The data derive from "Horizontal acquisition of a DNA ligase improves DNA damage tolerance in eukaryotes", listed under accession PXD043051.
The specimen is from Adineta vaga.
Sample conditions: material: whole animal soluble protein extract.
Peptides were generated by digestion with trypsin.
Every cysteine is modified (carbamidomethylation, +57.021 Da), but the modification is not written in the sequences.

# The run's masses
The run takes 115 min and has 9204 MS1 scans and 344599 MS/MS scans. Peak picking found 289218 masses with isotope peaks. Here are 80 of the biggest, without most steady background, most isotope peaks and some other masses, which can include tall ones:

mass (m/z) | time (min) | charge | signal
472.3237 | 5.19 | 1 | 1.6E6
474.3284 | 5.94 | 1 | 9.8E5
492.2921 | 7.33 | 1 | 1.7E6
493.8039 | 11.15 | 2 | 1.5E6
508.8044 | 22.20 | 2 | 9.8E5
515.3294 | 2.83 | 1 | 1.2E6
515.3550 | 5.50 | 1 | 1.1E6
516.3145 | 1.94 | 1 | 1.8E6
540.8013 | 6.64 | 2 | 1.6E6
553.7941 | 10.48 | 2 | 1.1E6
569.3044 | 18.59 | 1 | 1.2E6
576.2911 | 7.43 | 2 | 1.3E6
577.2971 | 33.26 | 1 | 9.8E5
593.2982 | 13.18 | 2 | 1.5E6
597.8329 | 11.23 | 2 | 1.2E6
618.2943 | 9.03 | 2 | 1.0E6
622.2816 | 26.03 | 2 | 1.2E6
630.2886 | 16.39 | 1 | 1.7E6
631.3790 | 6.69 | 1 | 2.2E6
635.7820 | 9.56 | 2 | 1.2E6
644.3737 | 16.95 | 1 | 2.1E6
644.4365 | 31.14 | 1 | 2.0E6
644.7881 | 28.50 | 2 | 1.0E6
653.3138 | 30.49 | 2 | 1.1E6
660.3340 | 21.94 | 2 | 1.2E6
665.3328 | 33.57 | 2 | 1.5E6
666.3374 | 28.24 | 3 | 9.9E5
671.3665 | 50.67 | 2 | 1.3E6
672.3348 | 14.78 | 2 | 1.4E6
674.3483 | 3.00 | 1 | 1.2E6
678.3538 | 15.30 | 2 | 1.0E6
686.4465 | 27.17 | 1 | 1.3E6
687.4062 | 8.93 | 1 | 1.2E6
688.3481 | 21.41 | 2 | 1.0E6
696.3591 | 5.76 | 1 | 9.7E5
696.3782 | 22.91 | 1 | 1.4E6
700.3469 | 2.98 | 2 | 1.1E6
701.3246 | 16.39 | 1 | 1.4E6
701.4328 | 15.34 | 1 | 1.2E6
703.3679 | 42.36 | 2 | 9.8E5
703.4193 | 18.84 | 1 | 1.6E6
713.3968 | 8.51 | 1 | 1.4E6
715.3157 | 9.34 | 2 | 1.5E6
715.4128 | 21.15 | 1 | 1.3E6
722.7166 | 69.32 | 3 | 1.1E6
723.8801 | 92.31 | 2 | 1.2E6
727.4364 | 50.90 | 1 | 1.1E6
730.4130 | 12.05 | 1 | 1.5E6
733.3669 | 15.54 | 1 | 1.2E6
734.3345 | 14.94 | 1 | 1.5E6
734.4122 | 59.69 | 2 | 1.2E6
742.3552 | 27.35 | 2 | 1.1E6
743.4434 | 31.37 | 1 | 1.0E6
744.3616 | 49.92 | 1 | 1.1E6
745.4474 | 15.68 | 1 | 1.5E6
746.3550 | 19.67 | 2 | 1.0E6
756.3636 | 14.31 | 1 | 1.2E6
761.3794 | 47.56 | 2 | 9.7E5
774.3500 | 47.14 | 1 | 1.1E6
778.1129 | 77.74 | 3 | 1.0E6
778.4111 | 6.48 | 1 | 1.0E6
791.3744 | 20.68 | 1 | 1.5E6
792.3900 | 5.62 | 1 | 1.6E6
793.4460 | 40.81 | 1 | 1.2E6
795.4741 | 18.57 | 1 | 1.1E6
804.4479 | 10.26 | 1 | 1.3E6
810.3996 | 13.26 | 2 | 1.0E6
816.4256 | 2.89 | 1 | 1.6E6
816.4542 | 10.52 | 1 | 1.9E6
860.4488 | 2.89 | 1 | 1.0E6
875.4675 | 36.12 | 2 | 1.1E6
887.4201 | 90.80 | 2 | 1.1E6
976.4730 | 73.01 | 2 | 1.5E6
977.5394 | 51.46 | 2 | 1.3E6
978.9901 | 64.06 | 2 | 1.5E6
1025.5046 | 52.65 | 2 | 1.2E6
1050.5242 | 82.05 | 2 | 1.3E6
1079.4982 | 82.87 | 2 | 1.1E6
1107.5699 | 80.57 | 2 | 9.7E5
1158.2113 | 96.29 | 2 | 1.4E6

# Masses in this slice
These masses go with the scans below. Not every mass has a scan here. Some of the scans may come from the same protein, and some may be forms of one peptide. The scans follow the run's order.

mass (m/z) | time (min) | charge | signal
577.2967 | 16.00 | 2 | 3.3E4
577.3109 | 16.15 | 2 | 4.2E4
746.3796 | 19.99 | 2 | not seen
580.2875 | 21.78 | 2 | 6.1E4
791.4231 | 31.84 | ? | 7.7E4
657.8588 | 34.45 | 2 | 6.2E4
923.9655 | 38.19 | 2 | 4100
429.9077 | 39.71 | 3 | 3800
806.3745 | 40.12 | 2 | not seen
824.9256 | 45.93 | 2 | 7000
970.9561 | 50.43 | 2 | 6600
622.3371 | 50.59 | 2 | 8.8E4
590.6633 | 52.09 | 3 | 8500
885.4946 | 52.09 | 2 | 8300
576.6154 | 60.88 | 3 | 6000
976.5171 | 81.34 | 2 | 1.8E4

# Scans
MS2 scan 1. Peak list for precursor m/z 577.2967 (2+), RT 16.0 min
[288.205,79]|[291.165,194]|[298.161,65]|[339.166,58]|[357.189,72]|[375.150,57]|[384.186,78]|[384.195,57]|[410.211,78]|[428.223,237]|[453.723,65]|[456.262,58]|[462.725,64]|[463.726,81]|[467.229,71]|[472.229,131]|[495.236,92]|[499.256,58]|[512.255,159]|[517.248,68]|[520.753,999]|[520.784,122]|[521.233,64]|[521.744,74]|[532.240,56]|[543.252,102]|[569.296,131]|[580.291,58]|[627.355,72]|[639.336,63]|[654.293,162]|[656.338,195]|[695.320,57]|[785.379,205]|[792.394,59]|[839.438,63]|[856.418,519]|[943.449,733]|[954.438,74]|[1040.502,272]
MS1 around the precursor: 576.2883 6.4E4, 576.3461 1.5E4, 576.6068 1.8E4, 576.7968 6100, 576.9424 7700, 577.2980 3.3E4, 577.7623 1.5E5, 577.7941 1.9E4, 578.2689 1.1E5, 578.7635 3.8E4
Peak labels: [(291.165, "y3"), (384.186, "y7-H2O 2+"), (410.211, "y4-H2O"), (428.223, "y4"), (472.229, "y9 2+"), (495.236, "b10-H2O 2+"), (520.753, "y10 2+"), (543.252, "y5"), (656.338, "y6"), (785.379, "y7"), (856.418, "y8"), (943.449, "y9"), (1040.502, "y10")]
Call: LPSAELDHSGK, secure

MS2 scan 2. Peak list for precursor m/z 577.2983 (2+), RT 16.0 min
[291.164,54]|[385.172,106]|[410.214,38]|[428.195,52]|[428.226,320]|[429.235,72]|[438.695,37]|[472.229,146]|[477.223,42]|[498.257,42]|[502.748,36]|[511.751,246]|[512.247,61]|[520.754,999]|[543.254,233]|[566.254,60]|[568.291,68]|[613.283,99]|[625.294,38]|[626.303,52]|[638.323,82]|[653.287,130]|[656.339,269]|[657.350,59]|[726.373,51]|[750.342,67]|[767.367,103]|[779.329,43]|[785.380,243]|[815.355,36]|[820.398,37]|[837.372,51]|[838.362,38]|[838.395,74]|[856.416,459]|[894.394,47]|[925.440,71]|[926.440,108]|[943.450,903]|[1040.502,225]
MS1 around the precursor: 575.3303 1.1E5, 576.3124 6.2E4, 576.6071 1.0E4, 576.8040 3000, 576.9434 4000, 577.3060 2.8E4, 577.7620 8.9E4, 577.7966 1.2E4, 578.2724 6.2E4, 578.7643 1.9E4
Same precursor as scan 1 and at about the same time. The peaks in common include that scan's y5, y6, y7, y8, y9, y9 2+, y10 and y10 2+.
Peak labels: [(291.164, "y3"), (385.172, "int. PSAE"), (410.214, "y4-H2O"), (428.226, "y4"), (472.229, "y9 2+"), (498.257, "b5"), (511.751, "y10-H2O 2+"), (512.247, "y10-NH3 2+"), (520.754, "y10 2+"), (543.254, "y5"), (568.291, "prec-H2O 2+"), (613.283, "int. PSAELD"), (638.323, "y6-H2O"), (656.339, "y6"), (726.373, "b7"), (767.367, "y7-H2O"), (785.380, "y7"), (856.416, "y8"), (925.440, "y9-H2O"), (943.450, "y9"), (1040.502, "y10")]
Call: LPSAELDHSGK, secure

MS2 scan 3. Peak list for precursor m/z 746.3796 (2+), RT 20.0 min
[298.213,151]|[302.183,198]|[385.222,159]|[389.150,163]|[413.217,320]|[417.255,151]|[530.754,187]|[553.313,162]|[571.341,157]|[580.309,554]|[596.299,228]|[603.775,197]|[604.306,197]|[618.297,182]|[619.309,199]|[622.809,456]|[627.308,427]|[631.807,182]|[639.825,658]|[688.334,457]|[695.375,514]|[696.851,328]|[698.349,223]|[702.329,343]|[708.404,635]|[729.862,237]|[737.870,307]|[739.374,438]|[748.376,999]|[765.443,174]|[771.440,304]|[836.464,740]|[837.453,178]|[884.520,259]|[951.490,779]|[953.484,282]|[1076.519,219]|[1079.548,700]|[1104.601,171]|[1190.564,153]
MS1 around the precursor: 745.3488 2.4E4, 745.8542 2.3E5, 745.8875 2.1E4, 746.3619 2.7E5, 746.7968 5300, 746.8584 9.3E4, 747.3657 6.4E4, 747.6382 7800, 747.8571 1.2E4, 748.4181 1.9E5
Peak labels: [(385.222, "a4"), (413.217, "b4"), (580.309, "y4"), (604.306, "y10 2+"), (639.825, "y11 2+"), (688.334, "y12-NH3 2+"), (696.851, "y12 2+"), (708.404, "y5"), (737.870, "prec-NH3 2+"), (836.464, "y7"), (951.490, "y8"), (1079.548, "y9")]
Call: VNAQQDAGKYEIR, secure

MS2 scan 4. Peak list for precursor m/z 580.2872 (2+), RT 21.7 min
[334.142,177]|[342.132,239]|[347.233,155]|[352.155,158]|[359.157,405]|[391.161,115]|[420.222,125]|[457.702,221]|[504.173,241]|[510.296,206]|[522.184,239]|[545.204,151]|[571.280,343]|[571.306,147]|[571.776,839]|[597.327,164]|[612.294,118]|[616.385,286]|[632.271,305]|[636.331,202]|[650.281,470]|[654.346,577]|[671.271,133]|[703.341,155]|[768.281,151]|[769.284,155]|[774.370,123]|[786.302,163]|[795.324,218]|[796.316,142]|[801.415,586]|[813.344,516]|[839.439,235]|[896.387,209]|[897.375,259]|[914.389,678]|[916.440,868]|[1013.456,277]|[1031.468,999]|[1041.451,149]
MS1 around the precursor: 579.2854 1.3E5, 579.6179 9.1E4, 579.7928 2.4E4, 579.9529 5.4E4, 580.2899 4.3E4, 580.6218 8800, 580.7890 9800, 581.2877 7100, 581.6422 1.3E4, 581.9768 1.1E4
Peak labels: [(342.132, "b3-NH3"), (347.233, "y3"), (359.157, "b3"), (457.702, "b8 2+"), (510.296, "y4"), (571.280, "prec-H2O 2+"), (571.776, "prec-NH3 2+"), (597.327, "y5"), (632.271, "b6-H2O"), (636.331, "y6-H2O"), (650.281, "b6"), (654.346, "y6"), (795.324, "b7-H2O"), (796.316, "b7-NH3"), (801.415, "y7"), (813.344, "b7"), (896.387, "b8-H2O"), (897.375, "b8-NH3"), (914.389, "b8"), (916.440, "y8"), (1013.456, "b9"), (1031.468, "y9")]
Call: KDDFGSYTVK, secure

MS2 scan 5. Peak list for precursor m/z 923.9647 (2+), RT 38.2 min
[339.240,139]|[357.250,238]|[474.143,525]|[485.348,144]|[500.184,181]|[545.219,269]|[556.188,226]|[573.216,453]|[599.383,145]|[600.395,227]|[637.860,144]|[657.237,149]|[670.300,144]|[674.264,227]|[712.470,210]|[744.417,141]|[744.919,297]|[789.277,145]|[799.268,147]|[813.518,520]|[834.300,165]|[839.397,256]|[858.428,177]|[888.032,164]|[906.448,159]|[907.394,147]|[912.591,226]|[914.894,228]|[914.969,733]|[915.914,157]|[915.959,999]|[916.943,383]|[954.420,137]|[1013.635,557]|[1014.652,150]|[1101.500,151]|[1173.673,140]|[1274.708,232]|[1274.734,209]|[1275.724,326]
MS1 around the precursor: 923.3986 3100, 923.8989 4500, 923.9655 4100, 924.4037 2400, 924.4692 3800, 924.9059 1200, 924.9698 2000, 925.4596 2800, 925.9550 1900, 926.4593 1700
Peak labels: [(339.240, "y3-H2O"), (357.250, "y3"), (474.143, "b4"), (485.348, "y4"), (545.219, "a5"), (556.188, "b5-NH3"), (573.216, "b5"), (599.383, "y5"), (637.860, "y11 2+"), (657.237, "b6-NH3"), (674.264, "b6"), (712.470, "y6"), (744.417, "y13 2+"), (813.518, "y7"), (834.300, "b7"), (912.591, "y8"), (914.969, "prec-H2O 2+"), (1013.635, "y9"), (1173.673, "y10"), (1274.708, "y11")]
Call: EDDNVTCTVTLNKPIK, uncertain; EDDNVTCTVTLNKPLK, uncertain
I/L variants: identical fragment masses.

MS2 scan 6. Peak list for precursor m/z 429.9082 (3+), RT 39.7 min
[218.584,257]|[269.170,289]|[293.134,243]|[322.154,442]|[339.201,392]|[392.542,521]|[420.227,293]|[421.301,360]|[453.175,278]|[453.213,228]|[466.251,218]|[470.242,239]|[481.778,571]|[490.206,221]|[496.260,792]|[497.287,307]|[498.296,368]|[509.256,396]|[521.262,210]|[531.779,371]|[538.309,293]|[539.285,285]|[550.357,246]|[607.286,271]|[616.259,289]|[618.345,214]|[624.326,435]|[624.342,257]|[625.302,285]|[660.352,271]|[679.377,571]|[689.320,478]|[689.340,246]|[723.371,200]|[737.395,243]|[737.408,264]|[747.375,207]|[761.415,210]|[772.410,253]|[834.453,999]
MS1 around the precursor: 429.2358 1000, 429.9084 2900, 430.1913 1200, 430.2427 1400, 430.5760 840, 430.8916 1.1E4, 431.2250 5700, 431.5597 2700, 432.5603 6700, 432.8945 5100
Peak labels: [(339.201, "int. PIQ"), (481.778, "y7 2+"), (496.260, "y3"), (539.285, "y8 2+"), (607.286, "y4-NH3"), (624.326, "y4"), (679.377, "int. PDKPIQ"), (737.395, "y5"), (834.453, "y6")]
Call: LPDKPIQWYK, secure

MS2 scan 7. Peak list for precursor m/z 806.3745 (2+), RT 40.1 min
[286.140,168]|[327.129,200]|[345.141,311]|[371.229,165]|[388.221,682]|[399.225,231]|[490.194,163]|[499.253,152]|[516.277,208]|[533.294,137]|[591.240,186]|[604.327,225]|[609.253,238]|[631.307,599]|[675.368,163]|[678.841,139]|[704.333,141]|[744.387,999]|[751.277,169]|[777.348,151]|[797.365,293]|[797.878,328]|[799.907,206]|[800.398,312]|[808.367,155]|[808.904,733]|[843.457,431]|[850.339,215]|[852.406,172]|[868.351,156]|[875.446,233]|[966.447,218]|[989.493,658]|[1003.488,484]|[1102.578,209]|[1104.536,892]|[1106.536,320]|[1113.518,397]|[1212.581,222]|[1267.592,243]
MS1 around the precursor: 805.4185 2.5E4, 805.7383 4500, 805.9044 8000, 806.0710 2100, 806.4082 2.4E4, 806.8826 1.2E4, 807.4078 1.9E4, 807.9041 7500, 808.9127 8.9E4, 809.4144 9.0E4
Peak labels: [(327.129, "b4-H2O"), (345.141, "b4"), (388.221, "y4"), (490.194, "b5-H2O"), (499.253, "y5-NH3"), (516.277, "y5"), (591.240, "b6-H2O"), (609.253, "b6"), (631.307, "y6"), (704.333, "y13-H2O 2+"), (744.387, "y7"), (751.277, "b7-H2O"), (797.365, "prec-H2O 2+"), (843.457, "y8"), (850.339, "b8-H2O"), (868.351, "b8"), (1003.488, "y9"), (1104.536, "y10"), (1267.592, "y11")]
Call: DAGTYTCVIDQP(+15.99)AGK, favoured

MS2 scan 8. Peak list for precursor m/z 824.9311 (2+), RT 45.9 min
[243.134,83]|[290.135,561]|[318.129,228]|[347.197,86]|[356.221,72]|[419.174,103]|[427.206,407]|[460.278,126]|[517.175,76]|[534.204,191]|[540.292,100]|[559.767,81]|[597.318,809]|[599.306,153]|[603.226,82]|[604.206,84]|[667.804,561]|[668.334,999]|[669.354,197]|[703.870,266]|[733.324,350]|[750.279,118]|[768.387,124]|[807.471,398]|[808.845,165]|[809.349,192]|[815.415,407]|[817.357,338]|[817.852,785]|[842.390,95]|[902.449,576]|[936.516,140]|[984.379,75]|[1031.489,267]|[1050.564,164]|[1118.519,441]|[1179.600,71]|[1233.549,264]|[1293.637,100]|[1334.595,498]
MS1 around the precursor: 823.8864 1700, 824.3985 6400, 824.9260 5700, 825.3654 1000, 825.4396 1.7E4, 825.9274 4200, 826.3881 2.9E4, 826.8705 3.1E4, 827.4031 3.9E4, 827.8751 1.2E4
Peak labels: [(243.134, "b2"), (347.197, "y3"), (356.221, "b3"), (460.278, "y4"), (599.306, "b5"), (703.870, "y12 2+"), (768.387, "y13 2+"), (807.471, "y7"), (842.390, "b7"), (936.516, "y8"), (1050.564, "y9"), (1179.600, "y10"), (1293.637, "y11")]
Call: IEINENEPIHLEAK, secure

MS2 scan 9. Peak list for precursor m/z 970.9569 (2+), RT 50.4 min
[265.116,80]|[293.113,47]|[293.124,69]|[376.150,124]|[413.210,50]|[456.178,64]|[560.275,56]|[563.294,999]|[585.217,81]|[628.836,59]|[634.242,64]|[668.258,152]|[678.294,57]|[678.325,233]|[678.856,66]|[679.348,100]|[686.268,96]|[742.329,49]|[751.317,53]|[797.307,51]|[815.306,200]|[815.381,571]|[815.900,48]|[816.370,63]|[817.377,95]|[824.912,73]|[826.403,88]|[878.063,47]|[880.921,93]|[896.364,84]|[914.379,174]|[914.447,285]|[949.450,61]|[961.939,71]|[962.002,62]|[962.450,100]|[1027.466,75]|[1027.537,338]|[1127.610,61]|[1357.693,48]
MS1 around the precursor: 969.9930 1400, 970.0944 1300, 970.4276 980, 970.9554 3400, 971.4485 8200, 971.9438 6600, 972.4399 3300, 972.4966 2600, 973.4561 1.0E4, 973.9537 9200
Peak labels: [(265.116, "a2"), (293.113, "b2"), (376.150, "int. DPY"), (456.178, "b3"), (563.294, "y4"), (585.217, "b4"), (668.258, "b5-H2O"), (678.325, "y5"), (678.856, "y11 2+"), (686.268, "b5"), (797.307, "b6-H2O"), (815.306, "b6"), (815.381, "y6"), (815.900, "y13-H2O 2+"), (824.912, "y13 2+"), (880.921, "y14-NH3 2+"), (896.364, "b7-H2O"), (914.379, "b7"), (914.447, "y7"), (961.939, "prec-H2O 2+"), (962.450, "prec-NH3 2+"), (1027.466, "b8"), (1027.537, "y8")]
Call: YEYQ(+0.98)TEVLVHDPYQR, probable

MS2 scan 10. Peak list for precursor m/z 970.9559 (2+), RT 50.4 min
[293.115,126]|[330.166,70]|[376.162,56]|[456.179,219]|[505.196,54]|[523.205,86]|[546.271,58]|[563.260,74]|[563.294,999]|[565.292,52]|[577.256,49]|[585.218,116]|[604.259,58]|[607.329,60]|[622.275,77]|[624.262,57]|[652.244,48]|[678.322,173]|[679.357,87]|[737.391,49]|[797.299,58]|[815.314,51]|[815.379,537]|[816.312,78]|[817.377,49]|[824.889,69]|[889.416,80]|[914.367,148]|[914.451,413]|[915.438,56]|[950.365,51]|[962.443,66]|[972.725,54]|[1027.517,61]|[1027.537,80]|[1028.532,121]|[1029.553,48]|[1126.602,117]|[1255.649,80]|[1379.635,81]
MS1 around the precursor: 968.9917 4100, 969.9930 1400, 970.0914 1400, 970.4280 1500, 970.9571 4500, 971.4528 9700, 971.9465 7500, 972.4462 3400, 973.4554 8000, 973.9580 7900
The same precursor as scan 9 and at about the same time. The peaks in common include scan 9's b4, b6, b7, y4, y5, y6, y7 and y8.
Peak labels: [(293.115, "b2"), (330.166, "int. TEV"), (456.179, "b3"), (523.205, "int. EYQ(+0.98)T"), (546.271, "y4-NH3"), (563.294, "y4"), (585.218, "b4"), (678.322, "y5"), (797.299, "b6-H2O"), (815.314, "b6"), (815.379, "y6"), (824.889, "y13 2+"), (889.416, "y14 2+"), (914.367, "b7"), (914.451, "y7"), (962.443, "prec-NH3 2+"), (1027.537, "y8"), (1126.602, "y9"), (1255.649, "y10")]
Call: YEYQ(+0.98)TEVLVHDPYQR, secure

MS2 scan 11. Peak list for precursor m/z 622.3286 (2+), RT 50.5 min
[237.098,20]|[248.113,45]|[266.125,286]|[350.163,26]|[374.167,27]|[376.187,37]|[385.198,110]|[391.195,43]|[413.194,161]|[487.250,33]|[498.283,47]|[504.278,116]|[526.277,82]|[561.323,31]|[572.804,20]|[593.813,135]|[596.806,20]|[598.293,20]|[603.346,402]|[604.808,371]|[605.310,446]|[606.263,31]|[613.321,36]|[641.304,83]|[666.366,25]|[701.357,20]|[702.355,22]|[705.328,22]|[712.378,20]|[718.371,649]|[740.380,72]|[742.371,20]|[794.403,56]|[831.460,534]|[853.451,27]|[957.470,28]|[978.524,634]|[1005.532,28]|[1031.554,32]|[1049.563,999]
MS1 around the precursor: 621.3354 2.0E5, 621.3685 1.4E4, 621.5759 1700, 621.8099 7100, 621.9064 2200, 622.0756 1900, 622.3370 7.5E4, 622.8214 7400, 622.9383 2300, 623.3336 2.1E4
Peak labels: [(248.113, "b3-H2O"), (266.125, "b3"), (374.167, "y3-NH3"), (376.187, "int. FID"), (385.198, "a4"), (391.195, "y3"), (413.194, "b4"), (487.250, "y4-NH3"), (498.283, "a5"), (504.278, "y4"), (526.277, "b5"), (593.813, "y10 2+"), (603.346, "y5"), (613.321, "prec-H2O 2+"), (641.304, "b6"), (712.378, "a7"), (718.371, "y6"), (740.380, "b7"), (831.460, "y7"), (853.451, "b8"), (978.524, "y8"), (1031.554, "y9-H2O"), (1049.563, "y9")]
Call: GHAFIDVLTDR, secure

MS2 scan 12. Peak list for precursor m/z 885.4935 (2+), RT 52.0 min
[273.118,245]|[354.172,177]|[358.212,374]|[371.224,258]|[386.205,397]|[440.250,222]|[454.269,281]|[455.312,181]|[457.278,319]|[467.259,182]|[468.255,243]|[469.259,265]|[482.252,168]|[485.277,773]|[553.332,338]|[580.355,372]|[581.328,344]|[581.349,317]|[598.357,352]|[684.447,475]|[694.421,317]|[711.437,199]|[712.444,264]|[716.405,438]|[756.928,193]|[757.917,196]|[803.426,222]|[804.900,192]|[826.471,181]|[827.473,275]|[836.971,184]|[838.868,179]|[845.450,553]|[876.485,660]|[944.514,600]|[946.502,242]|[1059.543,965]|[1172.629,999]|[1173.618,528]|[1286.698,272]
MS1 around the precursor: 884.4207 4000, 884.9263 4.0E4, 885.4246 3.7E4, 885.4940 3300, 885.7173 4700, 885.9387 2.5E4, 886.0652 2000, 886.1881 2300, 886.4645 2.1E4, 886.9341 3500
Peak labels: [(358.212, "y3"), (716.405, "y6"), (756.928, "y13 2+"), (803.426, "b15-NH3 2+"), (845.450, "y7"), (944.514, "y8"), (1059.543, "y9"), (1172.629, "y10")]
Call: AGQNLLLDVETTRPNK at M+1, probable

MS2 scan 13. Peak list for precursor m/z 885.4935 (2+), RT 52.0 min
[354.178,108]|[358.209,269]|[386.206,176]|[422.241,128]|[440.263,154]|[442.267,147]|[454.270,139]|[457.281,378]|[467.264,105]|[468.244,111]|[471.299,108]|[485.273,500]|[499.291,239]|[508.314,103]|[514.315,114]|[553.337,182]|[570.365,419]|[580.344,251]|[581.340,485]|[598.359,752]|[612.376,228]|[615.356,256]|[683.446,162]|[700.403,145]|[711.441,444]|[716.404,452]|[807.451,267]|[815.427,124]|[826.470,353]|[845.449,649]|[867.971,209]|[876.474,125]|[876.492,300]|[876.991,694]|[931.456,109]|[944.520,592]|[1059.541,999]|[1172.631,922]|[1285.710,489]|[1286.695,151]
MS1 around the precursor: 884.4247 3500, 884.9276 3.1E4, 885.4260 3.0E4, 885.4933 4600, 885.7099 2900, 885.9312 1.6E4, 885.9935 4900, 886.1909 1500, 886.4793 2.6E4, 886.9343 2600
Peak labels: [(358.209, "y3"), (514.315, "y4"), (615.356, "y5"), (716.404, "y6"), (845.449, "y7"), (876.474, "prec-NH3 2+"), (944.520, "y8"), (1059.541, "y9"), (1172.631, "y10"), (1285.710, "y11")]
Call: AGQNLLLDVETTRPNK at M+1, probable

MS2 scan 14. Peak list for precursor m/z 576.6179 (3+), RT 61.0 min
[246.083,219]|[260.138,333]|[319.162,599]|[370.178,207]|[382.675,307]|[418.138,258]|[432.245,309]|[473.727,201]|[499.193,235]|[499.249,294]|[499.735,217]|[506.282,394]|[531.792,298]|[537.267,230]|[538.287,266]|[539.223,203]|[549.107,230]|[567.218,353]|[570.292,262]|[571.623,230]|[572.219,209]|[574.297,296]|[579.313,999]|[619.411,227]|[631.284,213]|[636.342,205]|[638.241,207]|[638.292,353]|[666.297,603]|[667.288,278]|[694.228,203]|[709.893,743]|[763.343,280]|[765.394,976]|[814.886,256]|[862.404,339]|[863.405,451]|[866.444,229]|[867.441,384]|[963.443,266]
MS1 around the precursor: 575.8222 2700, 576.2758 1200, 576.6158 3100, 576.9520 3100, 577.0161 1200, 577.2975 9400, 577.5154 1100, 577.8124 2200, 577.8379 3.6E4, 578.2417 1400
Peak labels: [(319.162, "y3"), (432.245, "y4"), (531.792, "y9 2+"), (579.313, "y5"), (638.292, "a6"), (666.297, "b6"), (763.343, "b7"), (765.394, "y6"), (814.886, "y14 2+"), (862.404, "b8"), (866.444, "y7"), (963.443, "b9")]
Call: VDNEHAPVTWFIN(+0.98)GK, probable

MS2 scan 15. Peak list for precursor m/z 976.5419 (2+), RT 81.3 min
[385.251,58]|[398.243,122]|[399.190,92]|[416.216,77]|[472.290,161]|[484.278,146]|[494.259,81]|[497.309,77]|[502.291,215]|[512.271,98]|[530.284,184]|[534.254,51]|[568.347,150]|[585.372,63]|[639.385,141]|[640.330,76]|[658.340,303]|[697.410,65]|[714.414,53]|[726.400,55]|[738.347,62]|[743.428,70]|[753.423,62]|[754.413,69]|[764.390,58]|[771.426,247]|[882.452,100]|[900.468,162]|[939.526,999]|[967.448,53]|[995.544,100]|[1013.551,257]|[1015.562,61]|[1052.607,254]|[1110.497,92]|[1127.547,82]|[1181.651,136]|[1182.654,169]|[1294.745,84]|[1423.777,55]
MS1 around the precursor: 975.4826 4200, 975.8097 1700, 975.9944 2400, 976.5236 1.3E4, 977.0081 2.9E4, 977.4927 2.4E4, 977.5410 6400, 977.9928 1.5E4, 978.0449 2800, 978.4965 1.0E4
Peak labels: [(472.290, "y4"), (568.347, "y5-NH3"), (585.372, "y5"), (640.330, "b6-H2O"), (658.340, "b6"), (714.414, "y6"), (743.428, "a7"), (771.426, "b7"), (882.452, "b8-H2O"), (900.468, "b8"), (939.526, "y8"), (995.544, "b9-H2O"), (1013.551, "b9"), (1052.607, "y9"), (1181.651, "y10"), (1182.654, "y10 M+1"), (1294.745, "y11")]
Call: LDSSVK(+27.99)LEIPQELSPIR, uncertain; (+27.99)-LDSSVKLEIPQELSPIR, outside chance; LDS(+27.99)SVKLEIPQELSPIR, outside chance; LDSS(+27.99)VKLEIPQELSPIR, outside chance
The fragments leave the site open.

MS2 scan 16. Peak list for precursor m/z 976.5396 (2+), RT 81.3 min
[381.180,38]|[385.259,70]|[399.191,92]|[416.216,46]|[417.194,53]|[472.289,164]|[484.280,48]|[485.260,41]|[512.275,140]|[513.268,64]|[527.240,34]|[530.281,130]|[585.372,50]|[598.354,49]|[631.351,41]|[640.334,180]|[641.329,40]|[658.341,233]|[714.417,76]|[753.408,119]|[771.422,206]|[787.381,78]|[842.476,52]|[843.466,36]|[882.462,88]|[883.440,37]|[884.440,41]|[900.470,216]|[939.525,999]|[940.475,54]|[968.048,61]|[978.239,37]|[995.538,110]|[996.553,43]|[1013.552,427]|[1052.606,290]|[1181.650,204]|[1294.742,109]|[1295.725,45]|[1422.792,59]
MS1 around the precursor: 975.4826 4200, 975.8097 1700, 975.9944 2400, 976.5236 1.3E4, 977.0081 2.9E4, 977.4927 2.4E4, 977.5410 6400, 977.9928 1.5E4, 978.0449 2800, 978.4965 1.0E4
Peak labels: [(385.259, "y3"), (472.289, "y4"), (585.372, "y5"), (640.334, "b6-H2O"), (658.341, "b6"), (714.417, "y6"), (753.408, "b7-H2O"), (771.422, "b7"), (842.476, "y7"), (882.462, "b8-H2O"), (883.440, "b8-NH3"), (884.440, "b8-NH3 M+1"), (900.470, "b8"), (939.525, "y8"), (995.538, "b9-H2O"), (1013.552, "b9"), (1052.606, "y9"), (1181.650, "y10"), (1294.742, "y11")]
Call: LDSSVK(+27.99)LEIPQELSPIR, uncertain; (+27.99)-LDSSVKLEIPQELSPIR, outside chance; LDS(+27.99)SVKLEIPQELSPIR, outside chance; LDSS(+27.99)VKLEIPQELSPIR, outside chance
The fragments leave the site open.

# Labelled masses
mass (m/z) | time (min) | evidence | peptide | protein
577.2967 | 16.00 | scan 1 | LPSAELDHSGK | Uncharacterized protein (A0A814UUX1)
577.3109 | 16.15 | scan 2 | LPSAELDHSGK | Uncharacterized protein (A0A814UUX1)
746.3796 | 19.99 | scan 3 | VNAQQDAGKYEIR | Uncharacterized protein (A0A814UUX1)
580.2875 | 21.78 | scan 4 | KDDFGSYTVK | Uncharacterized protein (A0A814UUX1)
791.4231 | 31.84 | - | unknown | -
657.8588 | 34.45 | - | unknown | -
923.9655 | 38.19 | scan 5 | EDDNVTCTVTLNKPIK (I or L uncertain) | Uncharacterized protein (A0A814UUX1)
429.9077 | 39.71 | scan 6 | LPDKPIQWYK | Uncharacterized protein (A0A814UUX1)
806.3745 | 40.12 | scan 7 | DAGTYTCVIDQP(+15.99)AGK (uncertain) | Uncharacterized protein (A0A814UUX1), if the peptide is right
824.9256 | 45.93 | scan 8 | IEINENEPIHLEAK | Uncharacterized protein (A0A814UUX1)
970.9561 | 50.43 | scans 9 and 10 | YEYQ(+0.98)TEVLVHDPYQR | Uncharacterized protein (A0A814UUX1)
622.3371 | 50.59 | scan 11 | GHAFIDVLTDR | Uncharacterized protein (A0A814UUX1)
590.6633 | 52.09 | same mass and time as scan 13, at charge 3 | AGQNLLLDVETTRPNK at M+1 | Uncharacterized protein (A0A814UUX1)
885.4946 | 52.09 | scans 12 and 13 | AGQNLLLDVETTRPNK at M+1 | Uncharacterized protein (A0A814UUX1)
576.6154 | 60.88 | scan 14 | VDNEHAPVTWFIN(+0.98)GK | Uncharacterized protein (A0A814UUX1)
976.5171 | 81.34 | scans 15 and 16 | LDSSVK(+27.99)LEIPQELSPIR (site uncertain) | Uncharacterized protein (A0A814UUX1)

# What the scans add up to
- Scans 1, 2, 3, 4, 5, 6, 8, 9, 10, 11, 12, 13, 14, 15 and 16: 11 peptides of Uncharacterized protein (EDS130_LOCUS24124, A0A814UUX1, Adineta ricciae). These scans cover residues 11021-11035, 11062-11074, 11476-11489, 11649-11665, 11757-11772, 11954-11963, 12193-12202, 12299-12313, 12404-12414, 12470-12480 and 12515-12530 of its 14971 residues. Scan 7 may belong here too.